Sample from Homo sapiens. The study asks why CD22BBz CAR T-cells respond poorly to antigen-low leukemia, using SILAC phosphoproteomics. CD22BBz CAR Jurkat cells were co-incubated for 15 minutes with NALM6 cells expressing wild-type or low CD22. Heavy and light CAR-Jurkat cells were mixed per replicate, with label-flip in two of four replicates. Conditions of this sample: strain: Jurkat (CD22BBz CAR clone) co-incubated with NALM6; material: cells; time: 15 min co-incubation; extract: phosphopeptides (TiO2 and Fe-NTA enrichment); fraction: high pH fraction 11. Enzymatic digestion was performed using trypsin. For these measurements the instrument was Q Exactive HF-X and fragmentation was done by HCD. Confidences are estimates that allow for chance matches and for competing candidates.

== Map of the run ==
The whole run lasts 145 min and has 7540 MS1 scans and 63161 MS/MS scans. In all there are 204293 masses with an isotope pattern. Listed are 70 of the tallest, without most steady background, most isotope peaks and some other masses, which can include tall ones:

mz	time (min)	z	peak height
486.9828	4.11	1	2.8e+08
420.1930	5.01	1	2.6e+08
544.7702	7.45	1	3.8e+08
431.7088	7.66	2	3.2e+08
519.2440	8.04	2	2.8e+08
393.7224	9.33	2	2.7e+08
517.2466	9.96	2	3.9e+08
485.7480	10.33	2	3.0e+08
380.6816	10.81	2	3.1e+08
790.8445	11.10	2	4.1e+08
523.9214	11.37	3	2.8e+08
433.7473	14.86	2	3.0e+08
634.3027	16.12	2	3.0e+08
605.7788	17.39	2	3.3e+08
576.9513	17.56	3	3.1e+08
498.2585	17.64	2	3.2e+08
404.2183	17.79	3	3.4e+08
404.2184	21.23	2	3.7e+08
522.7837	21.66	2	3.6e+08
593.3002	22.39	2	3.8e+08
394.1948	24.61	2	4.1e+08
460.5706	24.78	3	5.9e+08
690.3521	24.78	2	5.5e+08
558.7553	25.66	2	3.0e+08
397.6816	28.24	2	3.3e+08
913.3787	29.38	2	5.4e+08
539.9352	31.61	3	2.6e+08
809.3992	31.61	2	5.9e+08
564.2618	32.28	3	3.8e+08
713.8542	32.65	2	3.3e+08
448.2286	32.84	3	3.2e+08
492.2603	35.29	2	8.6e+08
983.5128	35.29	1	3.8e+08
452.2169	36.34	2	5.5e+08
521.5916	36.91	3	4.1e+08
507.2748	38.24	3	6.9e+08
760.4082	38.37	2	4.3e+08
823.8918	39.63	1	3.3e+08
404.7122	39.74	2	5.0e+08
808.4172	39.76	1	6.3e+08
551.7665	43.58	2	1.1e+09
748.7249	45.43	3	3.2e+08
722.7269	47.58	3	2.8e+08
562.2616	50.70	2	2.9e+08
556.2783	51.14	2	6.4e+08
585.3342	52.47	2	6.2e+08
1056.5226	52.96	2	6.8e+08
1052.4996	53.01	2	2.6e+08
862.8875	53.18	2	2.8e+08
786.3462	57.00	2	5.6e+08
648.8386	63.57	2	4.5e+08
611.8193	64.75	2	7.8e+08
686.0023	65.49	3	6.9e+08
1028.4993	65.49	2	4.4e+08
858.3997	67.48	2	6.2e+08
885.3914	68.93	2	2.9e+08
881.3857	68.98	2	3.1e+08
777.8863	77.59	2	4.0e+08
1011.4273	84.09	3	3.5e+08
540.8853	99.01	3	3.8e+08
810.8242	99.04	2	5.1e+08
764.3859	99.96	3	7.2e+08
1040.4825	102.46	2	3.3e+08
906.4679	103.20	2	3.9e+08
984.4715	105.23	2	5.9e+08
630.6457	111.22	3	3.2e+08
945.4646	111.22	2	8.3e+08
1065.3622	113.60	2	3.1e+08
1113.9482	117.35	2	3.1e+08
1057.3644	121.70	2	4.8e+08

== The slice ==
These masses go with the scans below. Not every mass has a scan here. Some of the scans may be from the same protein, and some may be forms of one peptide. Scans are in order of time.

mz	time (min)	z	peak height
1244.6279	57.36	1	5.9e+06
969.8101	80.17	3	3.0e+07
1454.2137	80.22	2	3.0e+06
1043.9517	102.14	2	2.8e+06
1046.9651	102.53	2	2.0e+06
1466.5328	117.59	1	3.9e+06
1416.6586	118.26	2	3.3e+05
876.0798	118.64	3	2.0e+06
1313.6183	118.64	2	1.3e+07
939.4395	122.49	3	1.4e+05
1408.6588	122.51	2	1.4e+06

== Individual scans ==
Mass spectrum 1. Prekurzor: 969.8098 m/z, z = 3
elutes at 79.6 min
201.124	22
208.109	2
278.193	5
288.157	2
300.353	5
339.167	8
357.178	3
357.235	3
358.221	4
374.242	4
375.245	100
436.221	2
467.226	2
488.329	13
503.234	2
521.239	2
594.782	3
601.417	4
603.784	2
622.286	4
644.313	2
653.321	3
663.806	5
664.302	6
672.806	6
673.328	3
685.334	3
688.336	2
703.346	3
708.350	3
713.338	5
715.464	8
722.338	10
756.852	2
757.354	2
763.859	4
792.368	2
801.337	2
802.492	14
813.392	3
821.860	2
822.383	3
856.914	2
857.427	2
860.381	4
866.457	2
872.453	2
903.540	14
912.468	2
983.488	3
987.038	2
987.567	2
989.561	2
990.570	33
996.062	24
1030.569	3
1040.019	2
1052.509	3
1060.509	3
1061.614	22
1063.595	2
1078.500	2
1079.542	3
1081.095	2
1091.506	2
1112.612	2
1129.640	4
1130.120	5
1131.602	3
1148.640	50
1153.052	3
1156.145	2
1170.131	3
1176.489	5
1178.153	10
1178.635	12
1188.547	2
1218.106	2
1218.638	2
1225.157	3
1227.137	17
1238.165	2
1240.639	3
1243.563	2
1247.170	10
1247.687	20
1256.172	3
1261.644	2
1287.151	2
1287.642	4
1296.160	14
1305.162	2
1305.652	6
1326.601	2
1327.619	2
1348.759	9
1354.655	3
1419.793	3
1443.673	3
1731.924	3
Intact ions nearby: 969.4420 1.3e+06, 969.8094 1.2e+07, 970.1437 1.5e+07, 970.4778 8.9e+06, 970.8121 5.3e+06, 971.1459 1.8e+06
Hits:
#1 TVSS[Phospho]PPTS[Phospho]PR[Label:13C(6)]PGSAATVSASTSNIIPPR[Label:13C(6)], 98%
Protein: Signal recognition particle subunit SRP72 (SRP72, O76094)
Fragment assignments: 278.193 = y_2, 375.245 = y_3, 488.329 = y_4, 601.417 = y_5, 715.464 = y_6, 802.492 = y_7, 903.540 = y_8, 990.570 = y_9, 1061.614 = y_10, 1148.640 = y_11, 1348.759 = y_13, 1419.793 = y_14, 1731.924 = y_18, 996.062 = y_20++, 1227.137 = y_24++, 201.124 = b_2, 288.157 = b_3, 1176.489 = b_10, 357.235 = y_3-H2O, 358.221 = y_3-NH3, 1131.602 = y_11-NH3, 1030.569 = y_21-H3PO4++, 1081.095 = y_22-H3PO4++, 1178.153 = y_24-H3PO4++, 1218.638 = y_24-NH3++, 1261.644 = y_25-H3PO4++, 1305.162 = y_26-H3PO4++, 357.178 = b_4-H3PO4, 1078.500 = b_10-H3PO4, 821.860 = b_16-H2O++, 1218.106 = b_25-H3PO4++, 722.338 = int PPTS[Phospho]PR[Label:13C(6)], 1305.652 = y_26-H3PO4++ M+1

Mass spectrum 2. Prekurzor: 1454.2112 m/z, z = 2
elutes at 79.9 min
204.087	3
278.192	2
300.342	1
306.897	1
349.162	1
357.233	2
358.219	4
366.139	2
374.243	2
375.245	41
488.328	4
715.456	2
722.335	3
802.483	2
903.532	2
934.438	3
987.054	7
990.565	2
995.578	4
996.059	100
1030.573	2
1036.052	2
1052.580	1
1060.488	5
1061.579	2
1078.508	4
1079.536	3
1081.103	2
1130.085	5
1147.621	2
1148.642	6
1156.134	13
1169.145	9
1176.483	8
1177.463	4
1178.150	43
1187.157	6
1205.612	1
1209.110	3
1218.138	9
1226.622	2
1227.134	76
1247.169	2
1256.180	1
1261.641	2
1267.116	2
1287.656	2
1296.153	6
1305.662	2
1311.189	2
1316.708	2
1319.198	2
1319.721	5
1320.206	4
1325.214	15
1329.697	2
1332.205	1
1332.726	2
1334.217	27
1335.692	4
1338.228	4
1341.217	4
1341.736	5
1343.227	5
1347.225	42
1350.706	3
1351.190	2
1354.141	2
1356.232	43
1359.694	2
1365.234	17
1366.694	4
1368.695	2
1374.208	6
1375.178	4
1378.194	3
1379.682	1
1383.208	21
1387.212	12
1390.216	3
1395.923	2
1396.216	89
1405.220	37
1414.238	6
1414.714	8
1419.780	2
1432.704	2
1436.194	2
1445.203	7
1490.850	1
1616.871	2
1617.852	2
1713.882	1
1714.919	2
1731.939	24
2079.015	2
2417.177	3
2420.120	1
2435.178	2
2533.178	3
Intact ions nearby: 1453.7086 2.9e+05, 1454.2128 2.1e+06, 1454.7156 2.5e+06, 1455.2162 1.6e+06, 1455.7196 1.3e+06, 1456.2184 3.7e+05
The same neutral mass as scan 1, in a different charge state and at about the same time. Recurring here: that scan's y_7, y_8, y_9, y_11, y_14, y_18, y_20++ and y_24++.
Hits:
#1 TVSS[Phospho]PPTS[Phospho]PR[Label:13C(6)]PGSAATVSASTSNIIPPR[Label:13C(6)], 95%
Protein: Signal recognition particle subunit SRP72 (SRP72, O76094)
Fragment assignments: 278.192 = y_2, 375.245 = y_3, 488.328 = y_4, 715.456 = y_6, 802.483 = y_7, 903.532 = y_8, 990.565 = y_9, 1148.642 = y_11, 1419.780 = y_14, 1490.850 = y_15, 1731.939 = y_18, 996.059 = y_20++, 1079.536 = y_21++, 1130.085 = y_22++, 1227.134 = y_24++, 1354.141 = y_26++, 1176.483 = b_10, 2420.120 = b_24, 2533.178 = b_25, 357.233 = y_3-H2O, 358.219 = y_3-NH3, 1616.871 = y_17-H2O, 1617.852 = y_17-NH3, 1714.919 = y_18-NH3, 987.054 = y_20-H2O++, 1030.573 = y_21-H3PO4++, 1081.103 = y_22-H3PO4++, 1178.150 = y_24-H3PO4++, 1218.138 = y_24-H2O++, 1261.641 = y_25-H3PO4++, 1078.508 = b_10-H3PO4, 2435.178 = b_25-H3PO4, 1405.220 = p-H3PO4++, 1445.203 = p-H2O++, 722.335 = int PPTS[Phospho]PR[Label:13C(6)]

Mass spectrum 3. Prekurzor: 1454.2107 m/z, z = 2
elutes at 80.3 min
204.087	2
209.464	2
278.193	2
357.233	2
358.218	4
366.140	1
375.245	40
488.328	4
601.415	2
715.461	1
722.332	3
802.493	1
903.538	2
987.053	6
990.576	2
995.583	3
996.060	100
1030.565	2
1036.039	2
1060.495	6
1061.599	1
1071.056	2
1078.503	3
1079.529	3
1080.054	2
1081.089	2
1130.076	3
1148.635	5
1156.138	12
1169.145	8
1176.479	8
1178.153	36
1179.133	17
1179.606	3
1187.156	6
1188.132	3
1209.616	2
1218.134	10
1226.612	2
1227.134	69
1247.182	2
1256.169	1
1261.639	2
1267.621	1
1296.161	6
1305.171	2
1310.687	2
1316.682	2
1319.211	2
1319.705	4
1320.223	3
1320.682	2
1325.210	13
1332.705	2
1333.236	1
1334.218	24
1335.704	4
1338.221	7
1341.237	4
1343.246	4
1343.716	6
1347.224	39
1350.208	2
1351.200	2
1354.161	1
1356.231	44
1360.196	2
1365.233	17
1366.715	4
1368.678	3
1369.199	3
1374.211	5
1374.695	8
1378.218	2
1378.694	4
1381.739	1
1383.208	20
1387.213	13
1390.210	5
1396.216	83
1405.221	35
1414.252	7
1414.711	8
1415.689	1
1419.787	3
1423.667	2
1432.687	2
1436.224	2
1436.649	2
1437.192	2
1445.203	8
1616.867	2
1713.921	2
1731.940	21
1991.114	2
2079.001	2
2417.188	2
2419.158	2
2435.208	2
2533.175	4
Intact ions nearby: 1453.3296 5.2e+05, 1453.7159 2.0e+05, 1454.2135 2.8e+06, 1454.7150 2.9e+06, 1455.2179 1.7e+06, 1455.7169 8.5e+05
The same neutral mass as scan 1, in a different charge state. Shared peaks include that scan's y_8, y_9, y_10, y_11, y_14, y_18, y_20++ and y_24++.
Hits:
#1 TVSS[Phospho]PPTS[Phospho]PR[Label:13C(6)]PGSAATVSASTSNIIPPR[Label:13C(6)], 95%
Protein: Signal recognition particle subunit SRP72 (SRP72, O76094)
Fragment assignments: 278.193 = y_2, 375.245 = y_3, 488.328 = y_4, 601.415 = y_5, 715.461 = y_6, 802.493 = y_7, 903.538 = y_8, 990.576 = y_9, 1061.599 = y_10, 1148.635 = y_11, 1419.787 = y_14, 1731.940 = y_18, 1991.114 = y_20, 996.060 = y_20++, 1130.076 = y_22++, 1227.134 = y_24++, 1354.161 = y_26++, 1176.479 = b_10, 2533.175 = b_25, 357.233 = y_3-H2O, 358.218 = y_3-NH3, 1616.867 = y_17-H2O, 1713.921 = y_18-H2O, 987.053 = y_20-H2O++, 1030.565 = y_21-H3PO4++, 1071.056 = y_21-NH3++, 1081.089 = y_22-H3PO4++, 1178.153 = y_24-H3PO4++, 1218.134 = y_24-H2O++, 1261.639 = y_25-H3PO4++, 1305.171 = y_26-H3PO4++, 1078.503 = b_10-H3PO4, 2435.208 = b_25-H3PO4, 1405.221 = p-H3PO4++, 1445.203 = p-H2O++, 722.332 = int PPTS[Phospho]PR[Label:13C(6)]

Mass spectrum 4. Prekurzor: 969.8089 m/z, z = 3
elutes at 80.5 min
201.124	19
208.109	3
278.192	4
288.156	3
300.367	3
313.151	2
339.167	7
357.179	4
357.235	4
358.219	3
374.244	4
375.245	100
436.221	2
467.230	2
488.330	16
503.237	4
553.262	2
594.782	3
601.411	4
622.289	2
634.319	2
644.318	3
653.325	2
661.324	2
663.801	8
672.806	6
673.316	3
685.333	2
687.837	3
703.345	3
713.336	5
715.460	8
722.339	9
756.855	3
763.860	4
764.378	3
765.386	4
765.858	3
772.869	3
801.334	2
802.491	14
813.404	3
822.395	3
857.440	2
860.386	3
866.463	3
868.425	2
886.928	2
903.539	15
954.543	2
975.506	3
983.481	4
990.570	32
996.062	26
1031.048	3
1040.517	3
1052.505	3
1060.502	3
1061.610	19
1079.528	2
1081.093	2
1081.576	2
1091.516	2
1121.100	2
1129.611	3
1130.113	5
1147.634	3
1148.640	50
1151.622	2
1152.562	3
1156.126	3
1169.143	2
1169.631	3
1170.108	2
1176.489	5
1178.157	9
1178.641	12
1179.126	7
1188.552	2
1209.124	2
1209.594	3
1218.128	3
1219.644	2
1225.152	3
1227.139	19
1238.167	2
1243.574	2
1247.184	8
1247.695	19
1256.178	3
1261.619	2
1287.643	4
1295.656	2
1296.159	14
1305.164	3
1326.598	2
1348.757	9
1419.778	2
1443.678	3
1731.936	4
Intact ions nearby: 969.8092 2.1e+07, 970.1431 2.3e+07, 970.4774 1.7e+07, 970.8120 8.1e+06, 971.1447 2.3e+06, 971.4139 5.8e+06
Same neutral mass as scan 3, at another charge and at about the same time. Shared peaks include scan 3's y_7, y_8, y_9, y_10, y_11, y_18, y_20++ and y_24++.
Hits:
#1 TVSS[Phospho]PPTS[Phospho]PR[Label:13C(6)]PGSAATVSASTSNIIPPR[Label:13C(6)], 90%
#2 TVSS[Phospho]PPT[Phospho]SPR[Label:13C(6)]PGSAATVSASTSNIIPPR[Label:13C(6)], 10%
These differ only in where the modification sits.
Protein: Signal recognition particle subunit SRP72 (SRP72, O76094)
Fragment assignments (first sequence): 278.192 = y_2, 375.245 = y_3, 488.330 = y_4, 601.411 = y_5, 715.460 = y_6, 802.491 = y_7, 903.539 = y_8, 990.570 = y_9, 1061.610 = y_10, 1148.640 = y_11, 1348.757 = y_13, 1731.936 = y_18, 996.062 = y_20++, 1227.139 = y_24++, 201.124 = b_2, 288.156 = b_3, 1176.489 = b_10, 357.235 = y_3-H2O, 358.219 = y_3-NH3, 1081.093 = y_22-H3PO4++, 1129.611 = y_23-H3PO4++, 1170.108 = y_23-NH3++, 1178.157 = y_24-H3PO4++, 1218.128 = y_24-H2O++, 1305.164 = y_26-H3PO4++, 357.179 = b_4-H3PO4, 313.151 = int PGSA, 722.339 = int PPTS[Phospho]PR[Label:13C(6)], 1130.113 = y_23-H3PO4++ M+1

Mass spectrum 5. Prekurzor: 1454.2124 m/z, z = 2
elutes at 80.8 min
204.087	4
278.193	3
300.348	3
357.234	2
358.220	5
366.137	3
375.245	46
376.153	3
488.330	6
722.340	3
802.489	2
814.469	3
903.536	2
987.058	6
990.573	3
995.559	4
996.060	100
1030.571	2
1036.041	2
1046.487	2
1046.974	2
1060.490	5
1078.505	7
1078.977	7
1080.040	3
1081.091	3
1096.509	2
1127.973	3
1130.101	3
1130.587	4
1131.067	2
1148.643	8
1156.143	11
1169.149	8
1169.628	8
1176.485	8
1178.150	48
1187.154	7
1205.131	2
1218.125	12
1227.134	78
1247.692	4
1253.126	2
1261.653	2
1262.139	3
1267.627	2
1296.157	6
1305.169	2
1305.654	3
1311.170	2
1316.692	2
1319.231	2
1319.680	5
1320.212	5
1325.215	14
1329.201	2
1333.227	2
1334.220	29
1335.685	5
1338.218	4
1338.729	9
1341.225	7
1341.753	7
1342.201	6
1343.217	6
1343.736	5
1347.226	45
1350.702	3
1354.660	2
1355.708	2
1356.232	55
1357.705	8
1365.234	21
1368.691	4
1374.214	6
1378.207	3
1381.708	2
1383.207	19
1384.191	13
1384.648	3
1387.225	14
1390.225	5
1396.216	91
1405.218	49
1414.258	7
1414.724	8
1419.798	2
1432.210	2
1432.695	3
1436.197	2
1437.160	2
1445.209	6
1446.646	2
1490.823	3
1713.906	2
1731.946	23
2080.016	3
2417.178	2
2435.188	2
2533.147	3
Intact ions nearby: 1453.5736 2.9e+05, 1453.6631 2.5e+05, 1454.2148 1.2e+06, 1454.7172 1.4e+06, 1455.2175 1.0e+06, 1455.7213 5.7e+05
The same precursor as scan 2. The peaks in common include scan 2's y_9, y_11, y_14, y_15, y_18, y_20++, y_22++ and y_24++.
Hits:
#1 TVSS[Phospho]PPTS[Phospho]PR[Label:13C(6)]PGSAATVSASTSNIIPPR[Label:13C(6)], 95%
Protein: Signal recognition particle subunit SRP72 (SRP72, O76094)
Fragment assignments: 278.193 = y_2, 375.245 = y_3, 488.330 = y_4, 802.489 = y_7, 903.536 = y_8, 990.573 = y_9, 1148.643 = y_11, 1247.692 = y_12, 1419.798 = y_14, 1490.823 = y_15, 1731.946 = y_18, 996.060 = y_20++, 1130.101 = y_22++, 1227.134 = y_24++, 1176.485 = b_10, 2533.147 = b_25, 357.234 = y_3-H2O, 358.220 = y_3-NH3, 1713.906 = y_18-H2O, 987.058 = y_20-H2O++, 1030.571 = y_21-H3PO4++, 1081.091 = y_22-H3PO4++, 1178.150 = y_24-H3PO4++, 1218.125 = y_24-H2O++, 1261.653 = y_25-H3PO4++, 1305.169 = y_26-H3PO4++, 1078.505 = b_10-H3PO4, 2435.188 = b_25-H3PO4, 1405.218 = p-H3PO4++, 1445.209 = p-H2O++

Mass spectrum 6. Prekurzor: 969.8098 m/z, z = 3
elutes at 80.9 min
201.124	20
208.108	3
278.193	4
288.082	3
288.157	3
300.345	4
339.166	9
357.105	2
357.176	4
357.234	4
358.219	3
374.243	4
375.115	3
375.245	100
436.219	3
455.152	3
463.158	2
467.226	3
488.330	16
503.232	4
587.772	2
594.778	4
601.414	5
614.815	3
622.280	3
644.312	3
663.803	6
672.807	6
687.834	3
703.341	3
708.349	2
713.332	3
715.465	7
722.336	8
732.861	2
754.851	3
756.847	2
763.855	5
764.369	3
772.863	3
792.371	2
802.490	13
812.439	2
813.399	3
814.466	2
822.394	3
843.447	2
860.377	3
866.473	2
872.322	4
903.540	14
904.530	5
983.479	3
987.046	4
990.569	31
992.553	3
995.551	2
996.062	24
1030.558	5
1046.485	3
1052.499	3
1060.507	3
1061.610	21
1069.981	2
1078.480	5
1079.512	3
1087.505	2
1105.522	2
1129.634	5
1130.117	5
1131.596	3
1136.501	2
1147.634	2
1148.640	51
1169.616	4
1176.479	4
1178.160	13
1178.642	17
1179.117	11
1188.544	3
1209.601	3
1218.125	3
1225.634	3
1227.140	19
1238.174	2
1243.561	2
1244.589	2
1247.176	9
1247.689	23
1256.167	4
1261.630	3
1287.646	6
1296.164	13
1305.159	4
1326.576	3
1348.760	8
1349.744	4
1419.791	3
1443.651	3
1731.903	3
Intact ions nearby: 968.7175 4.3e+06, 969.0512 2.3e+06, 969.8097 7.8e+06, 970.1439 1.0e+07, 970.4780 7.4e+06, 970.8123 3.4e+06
Same precursor as scan 1. Recurring here: scan 1's y_8, y_9, y_10, y_11, y_13, y_14, y_20++ and y_24++.
Hits:
#1 TVSS[Phospho]PPTS[Phospho]PR[Label:13C(6)]PGSAATVSASTSNIIPPR[Label:13C(6)], 95%
Protein: Signal recognition particle subunit SRP72 (SRP72, O76094)
Fragment assignments: 278.193 = y_2, 375.245 = y_3, 488.330 = y_4, 601.414 = y_5, 715.465 = y_6, 802.490 = y_7, 903.540 = y_8, 990.569 = y_9, 1061.610 = y_10, 1148.640 = y_11, 1348.760 = y_13, 1419.791 = y_14, 866.473 = y_18++, 996.062 = y_20++, 1227.140 = y_24++, 201.124 = b_2, 288.157 = b_3, 455.152 = b_4, 1176.479 = b_10, 357.234 = y_3-H2O, 358.219 = y_3-NH3, 987.046 = y_20-H2O++, 1030.558 = y_21-H3PO4++, 1129.634 = y_23-H3PO4++, 1169.616 = y_23-H2O++, 1178.160 = y_24-H3PO4++, 1218.125 = y_24-H2O++, 1305.159 = y_26-H3PO4++, 357.176 = b_4-H3PO4, 463.158 = int S[Phospho]PPT, 722.336 = int PPTS[Phospho]PR[Label:13C(6)]

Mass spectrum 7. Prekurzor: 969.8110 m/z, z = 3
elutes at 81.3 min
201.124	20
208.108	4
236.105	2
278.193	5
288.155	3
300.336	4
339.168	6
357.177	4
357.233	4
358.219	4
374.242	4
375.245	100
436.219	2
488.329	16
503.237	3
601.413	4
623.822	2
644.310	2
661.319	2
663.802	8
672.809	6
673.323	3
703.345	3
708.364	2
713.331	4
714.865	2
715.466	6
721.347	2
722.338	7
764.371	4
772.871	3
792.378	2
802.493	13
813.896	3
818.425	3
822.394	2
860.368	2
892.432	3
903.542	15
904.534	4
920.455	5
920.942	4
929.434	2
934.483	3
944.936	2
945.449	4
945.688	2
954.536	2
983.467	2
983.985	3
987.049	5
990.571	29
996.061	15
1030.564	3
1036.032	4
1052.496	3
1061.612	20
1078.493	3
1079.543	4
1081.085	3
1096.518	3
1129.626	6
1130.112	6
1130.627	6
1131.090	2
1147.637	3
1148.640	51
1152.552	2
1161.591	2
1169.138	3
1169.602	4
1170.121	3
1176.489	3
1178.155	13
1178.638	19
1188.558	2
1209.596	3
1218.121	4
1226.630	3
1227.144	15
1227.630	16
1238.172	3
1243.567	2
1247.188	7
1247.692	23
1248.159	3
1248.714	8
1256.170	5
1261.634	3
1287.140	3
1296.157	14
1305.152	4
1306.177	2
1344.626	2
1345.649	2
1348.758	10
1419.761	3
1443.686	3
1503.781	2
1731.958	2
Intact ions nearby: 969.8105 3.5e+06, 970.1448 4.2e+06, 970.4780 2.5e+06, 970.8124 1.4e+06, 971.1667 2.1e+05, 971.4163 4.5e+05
The same neutral mass as scan 5, at another charge. The peaks in common include scan 5's y_7, y_8, y_9, y_11, y_12, y_18, y_20++ and y_24++.
Hits:
#1 TVSS[Phospho]PPTS[Phospho]PR[Label:13C(6)]PGSAATVSASTSNIIPPR[Label:13C(6)], 90%
#2 TVSS[Phospho]PPTSPR[Label:13C(6)]PGS[Phospho]AATVSASTSNIIPPR[Label:13C(6)], 5%
These differ only in where the modification sits.
Protein: Signal recognition particle subunit SRP72 (SRP72, O76094)
Fragment assignments (first sequence): 278.193 = y_2, 375.245 = y_3, 488.329 = y_4, 601.413 = y_5, 715.466 = y_6, 802.493 = y_7, 903.542 = y_8, 990.571 = y_9, 1061.612 = y_10, 1148.640 = y_11, 1247.692 = y_12, 1348.758 = y_13, 1731.958 = y_18, 996.061 = y_20++, 1079.543 = y_21++, 1227.144 = y_24++, 201.124 = b_2, 288.155 = b_3, 1176.489 = b_10, 357.233 = y_3-H2O, 358.219 = y_3-NH3, 1130.627 = y_11-H2O, 987.049 = y_20-H2O++, 1030.564 = y_21-H3PO4++, 1081.085 = y_22-H3PO4++, 1129.626 = y_23-H3PO4++, 1169.602 = y_23-H2O++, 1178.155 = y_24-H3PO4++, 1261.634 = y_25-H3PO4++, 1305.152 = y_26-H3PO4++, 1345.649 = y_26-NH3++, 357.177 = b_4-H3PO4, 1078.493 = b_10-H3PO4, 1218.121 = b_25-H3PO4++, 722.338 = int PPTS[Phospho]PR[Label:13C(6)]

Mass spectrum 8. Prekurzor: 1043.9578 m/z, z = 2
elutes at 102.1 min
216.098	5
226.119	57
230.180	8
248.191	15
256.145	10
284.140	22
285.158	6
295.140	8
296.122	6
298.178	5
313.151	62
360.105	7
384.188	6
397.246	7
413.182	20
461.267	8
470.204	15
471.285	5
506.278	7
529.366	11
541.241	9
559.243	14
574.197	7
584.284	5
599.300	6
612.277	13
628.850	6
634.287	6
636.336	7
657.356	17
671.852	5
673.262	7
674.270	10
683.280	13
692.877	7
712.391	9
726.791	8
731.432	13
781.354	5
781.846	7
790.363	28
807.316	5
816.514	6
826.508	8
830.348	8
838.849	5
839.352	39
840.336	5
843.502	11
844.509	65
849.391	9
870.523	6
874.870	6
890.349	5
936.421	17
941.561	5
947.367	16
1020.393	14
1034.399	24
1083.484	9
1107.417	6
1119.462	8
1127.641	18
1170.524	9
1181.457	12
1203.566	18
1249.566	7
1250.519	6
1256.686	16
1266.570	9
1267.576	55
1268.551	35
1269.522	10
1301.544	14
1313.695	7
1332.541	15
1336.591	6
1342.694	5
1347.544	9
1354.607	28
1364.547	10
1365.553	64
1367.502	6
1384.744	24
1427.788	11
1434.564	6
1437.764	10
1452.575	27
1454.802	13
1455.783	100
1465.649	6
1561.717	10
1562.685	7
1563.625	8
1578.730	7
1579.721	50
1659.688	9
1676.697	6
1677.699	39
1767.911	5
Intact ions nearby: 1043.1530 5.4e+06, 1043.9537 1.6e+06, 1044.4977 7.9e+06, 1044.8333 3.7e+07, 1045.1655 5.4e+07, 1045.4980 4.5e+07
Hits: unassigned

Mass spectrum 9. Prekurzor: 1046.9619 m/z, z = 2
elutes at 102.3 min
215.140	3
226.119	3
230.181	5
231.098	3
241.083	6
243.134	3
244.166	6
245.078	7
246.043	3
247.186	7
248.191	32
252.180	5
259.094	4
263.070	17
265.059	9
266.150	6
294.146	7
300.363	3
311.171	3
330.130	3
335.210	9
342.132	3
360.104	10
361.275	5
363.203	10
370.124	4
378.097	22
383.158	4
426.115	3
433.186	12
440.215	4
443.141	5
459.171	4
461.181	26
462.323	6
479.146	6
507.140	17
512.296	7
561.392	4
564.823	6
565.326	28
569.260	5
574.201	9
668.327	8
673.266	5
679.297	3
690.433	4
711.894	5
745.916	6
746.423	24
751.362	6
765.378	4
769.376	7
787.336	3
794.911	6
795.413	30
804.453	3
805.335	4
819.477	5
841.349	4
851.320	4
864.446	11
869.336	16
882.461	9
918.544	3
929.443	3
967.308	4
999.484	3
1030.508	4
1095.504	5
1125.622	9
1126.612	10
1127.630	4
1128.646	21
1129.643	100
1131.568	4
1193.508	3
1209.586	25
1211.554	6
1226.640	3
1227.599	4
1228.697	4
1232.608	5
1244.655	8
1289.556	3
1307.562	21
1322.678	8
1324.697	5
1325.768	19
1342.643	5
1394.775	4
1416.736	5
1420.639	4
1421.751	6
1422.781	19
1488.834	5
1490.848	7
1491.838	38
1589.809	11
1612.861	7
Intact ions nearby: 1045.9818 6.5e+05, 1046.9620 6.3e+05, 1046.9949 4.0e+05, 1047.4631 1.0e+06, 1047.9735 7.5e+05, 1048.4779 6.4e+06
Hits:
#1 DEDVDVLPSTVEDS[Phospho]PFSR[Label:13C(6)], 75%
#2 none of these, 25%
Protein: Treslin (TICRR, Q7Z2Z1), if the peptide is right
Fragment assignments: 512.296 = y_4, 679.297 = y_5, 1307.562 = y_11, 1420.639 = y_12, 245.078 = b_2, 360.104 = b_3, 459.171 = b_4, 574.201 = b_5, 673.266 = b_6, 1209.586 = y_11-H3PO4, 1289.556 = y_11-H2O, 1322.678 = y_12-H3PO4, 1421.751 = y_13-H3PO4, 751.362 = y_13-H2O++

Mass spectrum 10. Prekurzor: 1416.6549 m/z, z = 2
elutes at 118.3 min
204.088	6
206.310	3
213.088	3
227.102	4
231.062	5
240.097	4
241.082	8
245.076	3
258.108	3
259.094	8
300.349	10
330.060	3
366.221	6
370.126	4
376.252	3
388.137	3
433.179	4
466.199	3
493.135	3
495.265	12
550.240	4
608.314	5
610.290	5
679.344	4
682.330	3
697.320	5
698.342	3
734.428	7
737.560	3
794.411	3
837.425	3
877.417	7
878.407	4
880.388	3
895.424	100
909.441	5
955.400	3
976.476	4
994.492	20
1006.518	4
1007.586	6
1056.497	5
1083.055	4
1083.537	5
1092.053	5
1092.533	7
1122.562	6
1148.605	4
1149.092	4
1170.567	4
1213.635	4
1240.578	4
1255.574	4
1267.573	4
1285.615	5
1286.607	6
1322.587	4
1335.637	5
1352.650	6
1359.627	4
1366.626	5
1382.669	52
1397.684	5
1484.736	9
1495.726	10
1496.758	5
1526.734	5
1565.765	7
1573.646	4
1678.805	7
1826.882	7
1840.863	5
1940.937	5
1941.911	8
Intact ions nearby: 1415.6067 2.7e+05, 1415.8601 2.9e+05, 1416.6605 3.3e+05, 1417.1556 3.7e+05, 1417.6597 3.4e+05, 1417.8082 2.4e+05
Hits:
#1 LLSYM[Oxidation]GLDFNS[Phospho]LPYQVPTSDEGGAR[Label:13C(6)], 99%
Protein: Calcium-binding and coiled-coil domain-containing protein 2 (CALCOCO2, Q13137)
Fragment assignments: 366.221 = y_4, 495.265 = y_5, 610.290 = y_6, 697.320 = y_7, 895.424 = y_9, 994.492 = y_10, 1122.562 = y_11, 1285.615 = y_12, 1382.669 = y_13, 794.411 = b_7, 909.441 = b_8, 1056.497 = b_9, 1170.567 = b_10, 877.417 = y_9-H2O, 878.407 = y_9-NH3, 976.476 = y_10-H2O, 1678.805 = y_16-H3PO4, 880.388 = y_16-NH3++, 1940.937 = y_18-H3PO4, 1352.650 = b_12-H3PO4, 245.076 = int DE, 433.179 = int M[Oxidation]GLD, 1286.607 = y_12 M+1

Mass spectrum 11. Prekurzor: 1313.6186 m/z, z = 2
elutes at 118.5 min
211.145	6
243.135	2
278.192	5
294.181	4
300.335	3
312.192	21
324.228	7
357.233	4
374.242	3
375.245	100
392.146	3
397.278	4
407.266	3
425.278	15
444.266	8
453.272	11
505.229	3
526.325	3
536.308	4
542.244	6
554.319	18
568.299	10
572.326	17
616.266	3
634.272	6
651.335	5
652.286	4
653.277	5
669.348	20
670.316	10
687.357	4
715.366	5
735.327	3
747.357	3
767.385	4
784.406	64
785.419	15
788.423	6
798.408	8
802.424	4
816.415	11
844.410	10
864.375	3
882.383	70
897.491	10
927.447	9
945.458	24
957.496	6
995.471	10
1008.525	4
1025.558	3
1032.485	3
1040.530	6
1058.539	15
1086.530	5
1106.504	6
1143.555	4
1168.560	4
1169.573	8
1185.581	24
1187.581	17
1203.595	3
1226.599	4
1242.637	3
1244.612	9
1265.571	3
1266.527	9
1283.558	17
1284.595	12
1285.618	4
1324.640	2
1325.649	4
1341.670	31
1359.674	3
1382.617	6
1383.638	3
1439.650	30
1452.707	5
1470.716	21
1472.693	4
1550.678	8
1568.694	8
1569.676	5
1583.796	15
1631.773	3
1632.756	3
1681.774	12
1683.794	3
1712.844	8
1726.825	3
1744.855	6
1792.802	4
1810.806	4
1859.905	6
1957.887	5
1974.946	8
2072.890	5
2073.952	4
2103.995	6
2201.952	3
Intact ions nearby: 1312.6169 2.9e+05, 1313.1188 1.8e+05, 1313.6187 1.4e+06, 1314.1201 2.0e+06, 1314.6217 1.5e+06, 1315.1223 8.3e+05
Hits:
#1 TPILEDFELEGVC[Carbamidomethyl]QLPDQS[Phospho]PPR[Label:13C(6)], 99%
Protein: Treslin (TICRR, Q7Z2Z1)
Fragment assignments: 278.192 = y_2, 375.245 = y_3, 542.244 = y_4, 882.383 = y_7, 995.471 = y_8, 1283.558 = y_10, 1382.617 = y_11, 1439.650 = y_12, 1568.694 = y_13, 1681.774 = y_14, 1810.806 = y_15, 1957.887 = y_16, 2072.890 = y_17, 2201.952 = y_18, 312.192 = b_3, 425.278 = b_4, 554.319 = b_5, 669.348 = b_6, 816.415 = b_7, 945.458 = b_8, 1058.539 = b_9, 1187.581 = b_10, 1244.612 = b_11, 1631.773 = b_14, 1744.855 = b_15, 357.233 = y_3-H2O, 444.266 = y_4-H3PO4, 572.326 = y_5-H3PO4, 652.286 = y_5-H2O, 653.277 = y_5-NH3, 687.357 = y_6-H3PO4, 784.406 = y_7-H3PO4, 864.375 = y_7-H2O, 897.491 = y_8-H3PO4, 1025.558 = y_9-H3PO4, 1106.504 = y_9-NH3, 1185.581 = y_10-H3PO4, 1266.527 = y_10-NH3, 1341.670 = y_12-H3PO4, 1470.716 = y_13-H3PO4, 1550.678 = y_13-H2O, 1583.796 = y_14-H3PO4, 1712.844 = y_15-H3PO4, 1792.802 = y_15-H2O, 1859.905 = y_16-H3PO4, 1974.946 = y_17-H3PO4, 2103.995 = y_18-H3PO4, 294.181 = b_3-H2O, 407.266 = b_4-H2O, 536.308 = b_5-H2O, 651.335 = b_6-H2O, 798.408 = b_7-H2O, 927.447 = b_8-H2O, 1040.530 = b_9-H2O, 1169.573 = b_10-H2O, 1226.599 = b_11-H2O, 1726.825 = b_15-H2O, 526.325 = a_5, 788.423 = a_7, 211.145 = int PI, 243.135 = int LE, 324.228 = int PIL, 392.146 = int EDF, 453.272 = int PILE, 505.229 = int LEDF, 568.299 = int PILED, 715.366 = int PILEDF

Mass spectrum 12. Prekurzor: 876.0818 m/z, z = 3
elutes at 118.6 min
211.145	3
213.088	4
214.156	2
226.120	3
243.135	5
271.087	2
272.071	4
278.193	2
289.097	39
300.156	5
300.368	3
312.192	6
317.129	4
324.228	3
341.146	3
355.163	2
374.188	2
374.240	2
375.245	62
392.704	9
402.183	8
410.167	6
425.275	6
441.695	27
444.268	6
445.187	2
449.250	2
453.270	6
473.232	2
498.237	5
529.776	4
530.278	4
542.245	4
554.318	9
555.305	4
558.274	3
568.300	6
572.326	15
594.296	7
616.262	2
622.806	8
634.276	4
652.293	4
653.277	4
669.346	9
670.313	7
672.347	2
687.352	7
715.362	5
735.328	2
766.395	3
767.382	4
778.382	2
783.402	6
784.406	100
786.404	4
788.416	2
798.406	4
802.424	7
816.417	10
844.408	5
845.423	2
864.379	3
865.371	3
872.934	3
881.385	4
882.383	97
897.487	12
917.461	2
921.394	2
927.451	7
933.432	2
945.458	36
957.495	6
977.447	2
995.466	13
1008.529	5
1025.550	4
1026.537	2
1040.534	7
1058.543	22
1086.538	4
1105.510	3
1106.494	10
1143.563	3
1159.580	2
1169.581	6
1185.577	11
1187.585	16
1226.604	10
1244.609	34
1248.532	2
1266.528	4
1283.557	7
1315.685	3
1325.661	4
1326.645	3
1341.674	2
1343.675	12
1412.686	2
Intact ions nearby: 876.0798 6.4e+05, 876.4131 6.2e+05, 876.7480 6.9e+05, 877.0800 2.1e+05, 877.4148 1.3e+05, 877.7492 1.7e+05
The same neutral mass as scan 11, at another charge and at about the same time. Shared peaks include scan 11's b_10, b_11, y_2, y_3, y_4, y_7, y_8 and y_10.
Hits:
#1 TPILEDFELEGVC[Carbamidomethyl]QLPDQS[Phospho]PPR[Label:13C(6)], 98%
Protein: Treslin (TICRR, Q7Z2Z1)
Fragment assignments: 278.193 = y_2, 375.245 = y_3, 542.245 = y_4, 882.383 = y_7, 441.695 = y_7++, 995.466 = y_8, 498.237 = y_8++, 1283.557 = y_10, 312.192 = b_3, 425.275 = b_4, 554.318 = b_5, 669.346 = b_6, 816.417 = b_7, 945.458 = b_8, 1058.543 = b_9, 1187.585 = b_10, 1244.609 = b_11, 1343.675 = b_12, 444.268 = y_4-H3PO4, 572.326 = y_5-H3PO4, 652.293 = y_5-H2O, 653.277 = y_5-NH3, 687.352 = y_6-H3PO4, 784.406 = y_7-H3PO4, 864.379 = y_7-H2O, 392.704 = y_7-H3PO4++, 897.487 = y_8-H3PO4, 449.250 = y_8-H3PO4++, 1025.550 = y_9-H3PO4, 1105.510 = y_9-H2O, 1106.494 = y_9-NH3, 1185.577 = y_10-H3PO4, 1266.528 = y_10-NH3, 1341.674 = y_12-H3PO4, 798.406 = b_7-H2O, 927.451 = b_8-H2O, 1040.534 = b_9-H2O, 1169.581 = b_10-H2O, 1226.604 = b_11-H2O, 1325.661 = b_12-H2O, 788.416 = a_7, 917.461 = a_8, 1315.685 = a_12, 211.145 = int PI, 213.088 = int PD, 243.135 = int LE, 289.097 = int C[Carbamidomethyl]Q, 300.156 = int LEG, 317.129 = int GVC[Carbamidomethyl], 324.228 = int PIL, 341.146 = int PDQ, 402.183 = int C[Carbamidomethyl]QL, 445.187 = int GVC[Carbamidomethyl]Q, 453.270 = int PILE, 568.300 = int PILED

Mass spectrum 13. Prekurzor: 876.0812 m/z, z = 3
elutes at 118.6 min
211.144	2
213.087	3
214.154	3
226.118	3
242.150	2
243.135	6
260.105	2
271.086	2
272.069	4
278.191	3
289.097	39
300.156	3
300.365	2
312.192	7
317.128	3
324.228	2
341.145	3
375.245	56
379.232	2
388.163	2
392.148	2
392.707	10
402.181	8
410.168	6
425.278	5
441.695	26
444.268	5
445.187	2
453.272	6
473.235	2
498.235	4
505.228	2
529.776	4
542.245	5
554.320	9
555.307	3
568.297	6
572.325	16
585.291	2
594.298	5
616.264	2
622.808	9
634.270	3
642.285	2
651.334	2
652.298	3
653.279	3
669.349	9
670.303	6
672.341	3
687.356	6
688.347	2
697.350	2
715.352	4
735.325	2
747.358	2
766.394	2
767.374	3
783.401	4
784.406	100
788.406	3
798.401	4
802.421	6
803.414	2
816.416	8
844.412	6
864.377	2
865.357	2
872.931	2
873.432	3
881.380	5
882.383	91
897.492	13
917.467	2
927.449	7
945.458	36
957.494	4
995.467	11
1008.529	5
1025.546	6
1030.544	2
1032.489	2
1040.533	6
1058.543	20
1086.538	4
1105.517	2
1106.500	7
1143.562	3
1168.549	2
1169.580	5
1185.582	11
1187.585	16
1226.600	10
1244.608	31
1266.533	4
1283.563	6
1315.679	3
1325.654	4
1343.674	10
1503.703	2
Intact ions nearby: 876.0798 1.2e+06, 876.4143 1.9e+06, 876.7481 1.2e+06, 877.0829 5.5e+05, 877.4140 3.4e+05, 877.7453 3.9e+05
Same neutral mass as scan 11, at another charge and at about the same time. Shared peaks include scan 11's b_10, b_11, y_2, y_3, y_4, y_7, y_8 and y_10.
Hits:
#1 TPILEDFELEGVC[Carbamidomethyl]QLPDQS[Phospho]PPR[Label:13C(6)], 98%
Protein: Treslin (TICRR, Q7Z2Z1)
Fragment assignments: 278.191 = y_2, 375.245 = y_3, 542.245 = y_4, 670.303 = y_5, 882.383 = y_7, 441.695 = y_7++, 995.467 = y_8, 498.235 = y_8++, 1283.563 = y_10, 642.285 = y_10++, 312.192 = b_3, 425.278 = b_4, 554.320 = b_5, 669.349 = b_6, 816.416 = b_7, 945.458 = b_8, 1058.543 = b_9, 1187.585 = b_10, 1244.608 = b_11, 1343.674 = b_12, 1503.703 = b_13, 444.268 = y_4-H3PO4, 572.325 = y_5-H3PO4, 652.298 = y_5-H2O, 653.279 = y_5-NH3, 687.356 = y_6-H3PO4, 784.406 = y_7-H3PO4, 864.377 = y_7-H2O, 865.357 = y_7-NH3, 392.707 = y_7-H3PO4++, 897.492 = y_8-H3PO4, 1025.546 = y_9-H3PO4, 1105.517 = y_9-H2O, 1106.500 = y_9-NH3, 1185.582 = y_10-H3PO4, 1266.533 = y_10-NH3, 651.334 = b_6-H2O, 798.401 = b_7-H2O, 927.449 = b_8-H2O, 1040.533 = b_9-H2O, 1169.580 = b_10-H2O, 1226.600 = b_11-H2O, 1325.654 = b_12-H2O, 917.467 = a_8, 1030.544 = a_9, 1315.679 = a_12, 211.144 = int PI, 213.087 = int PD, 214.154 = int QL-CO, 242.150 = int QL, 243.135 = int LE, 260.105 = int VC[Carbamidomethyl], 289.097 = int C[Carbamidomethyl]Q, 300.156 = int LEG, 317.128 = int GVC[Carbamidomethyl], 324.228 = int PIL, 341.145 = int PDQ, 388.163 = int VC[Carbamidomethyl]Q, 392.148 = int EDF, 402.181 = int C[Carbamidomethyl]QL, 445.187 = int GVC[Carbamidomethyl]Q, 453.272 = int PILE, 505.228 = int LEDF, 568.297 = int PILED

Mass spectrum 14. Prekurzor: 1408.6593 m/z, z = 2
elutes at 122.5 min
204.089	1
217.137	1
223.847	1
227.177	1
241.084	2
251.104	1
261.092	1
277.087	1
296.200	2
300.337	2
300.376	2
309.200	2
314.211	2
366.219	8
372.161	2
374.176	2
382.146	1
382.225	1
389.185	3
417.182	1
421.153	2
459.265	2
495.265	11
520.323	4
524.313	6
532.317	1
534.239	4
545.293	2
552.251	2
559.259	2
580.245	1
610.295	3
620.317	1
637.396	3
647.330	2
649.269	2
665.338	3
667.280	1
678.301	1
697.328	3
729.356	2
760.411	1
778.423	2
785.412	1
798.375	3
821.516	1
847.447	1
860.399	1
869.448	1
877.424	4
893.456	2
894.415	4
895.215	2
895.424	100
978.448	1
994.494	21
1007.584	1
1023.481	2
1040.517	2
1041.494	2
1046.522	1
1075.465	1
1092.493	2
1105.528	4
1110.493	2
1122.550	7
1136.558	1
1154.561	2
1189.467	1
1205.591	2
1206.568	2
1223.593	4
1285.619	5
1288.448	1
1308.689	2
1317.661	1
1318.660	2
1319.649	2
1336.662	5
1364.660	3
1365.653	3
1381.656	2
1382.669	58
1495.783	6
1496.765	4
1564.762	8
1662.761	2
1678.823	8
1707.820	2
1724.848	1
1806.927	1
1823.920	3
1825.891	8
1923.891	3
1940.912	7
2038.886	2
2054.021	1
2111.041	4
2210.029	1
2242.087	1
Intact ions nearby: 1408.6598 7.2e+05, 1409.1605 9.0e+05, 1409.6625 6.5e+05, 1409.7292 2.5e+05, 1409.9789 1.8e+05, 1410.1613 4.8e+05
Relative to scan 10, the neutral mass is about 15.99 Da lighter. Shared peaks include scan 10's y_5, y_6, y_7, y_9, y_10, y_11, y_12 and y_13. Moved by the same mass: scan 10's b_7 to 778.423, b_8 to 893.456, b_9 to 1040.517, b_10 to 1154.561.
Hits:
#1 LLSYMGLDFNS[Phospho]LPYQVPTSDEGGAR[Label:13C(6)], 99%
Protein: Calcium-binding and coiled-coil domain-containing protein 2 (CALCOCO2, Q13137)
Fragment assignments: 309.200 = y_3, 366.219 = y_4, 495.265 = y_5, 610.295 = y_6, 697.328 = y_7, 798.375 = y_8, 895.424 = y_9, 994.494 = y_10, 1122.550 = y_11, 1285.619 = y_12, 1382.669 = y_13, 1495.783 = y_14, 1662.761 = y_15, 1923.891 = y_17, 2038.886 = y_18, 227.177 = b_2, 314.211 = b_3, 665.338 = b_6, 778.423 = b_7, 893.456 = b_8, 1040.517 = b_9, 1154.561 = b_10, 877.424 = y_9-H2O, 1105.528 = y_11-NH3, 1364.660 = y_13-H2O, 1365.653 = y_13-NH3, 1564.762 = y_15-H3PO4, 1678.823 = y_16-H3PO4, 1825.891 = y_17-H3PO4, 1940.912 = y_18-H3PO4, 2054.021 = y_19-H3PO4, 2111.041 = y_20-H3PO4, 2242.087 = y_21-H3PO4, 296.200 = b_3-H2O, 459.265 = b_4-H2O, 647.330 = b_6-H2O, 760.411 = b_7-H2O, 1136.558 = b_10-H2O, 1223.593 = b_11-H3PO4, 1336.662 = b_12-H3PO4, 1724.848 = b_15-H3PO4, 1823.920 = b_16-H3PO4, 251.104 = int SY, 382.146 = int SYM, 389.185 = int PYQ, 417.182 = int MGLD

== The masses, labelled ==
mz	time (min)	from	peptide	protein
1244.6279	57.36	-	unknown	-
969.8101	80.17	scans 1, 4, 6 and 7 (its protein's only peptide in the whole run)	TVSS[Phospho]PPTS[Phospho]PR[Label:13C(6)]PGSAATVSASTSNIIPPR[Label:13C(6)]	SRP72 (rests on one peptide)
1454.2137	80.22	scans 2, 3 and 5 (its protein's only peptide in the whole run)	TVSS[Phospho]PPTS[Phospho]PR[Label:13C(6)]PGSAATVSASTSNIIPPR[Label:13C(6)]	SRP72 (rests on one peptide)
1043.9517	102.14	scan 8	unknown	-
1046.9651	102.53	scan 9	DEDVDVLPSTVEDS[Phospho]PFSR[Label:13C(6)] (uncertain)	TICRR, if the peptide is right
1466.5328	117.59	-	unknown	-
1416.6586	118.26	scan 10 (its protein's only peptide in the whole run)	LLSYM[Oxidation]GLDFNS[Phospho]LPYQVPTSDEGGAR[Label:13C(6)]	CALCOCO2 (rests on one peptide)
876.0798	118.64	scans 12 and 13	TPILEDFELEGVC[Carbamidomethyl]QLPDQS[Phospho]PPR[Label:13C(6)]	TICRR
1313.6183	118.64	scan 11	TPILEDFELEGVC[Carbamidomethyl]QLPDQS[Phospho]PPR[Label:13C(6)]	TICRR
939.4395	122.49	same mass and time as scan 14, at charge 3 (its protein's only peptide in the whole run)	LLSYMGLDFNS[Phospho]LPYQVPTSDEGGAR[Label:13C(6)]	CALCOCO2 (rests on one peptide)
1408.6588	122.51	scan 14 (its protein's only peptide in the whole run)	LLSYMGLDFNS[Phospho]LPYQVPTSDEGGAR[Label:13C(6)]	CALCOCO2 (rests on one peptide)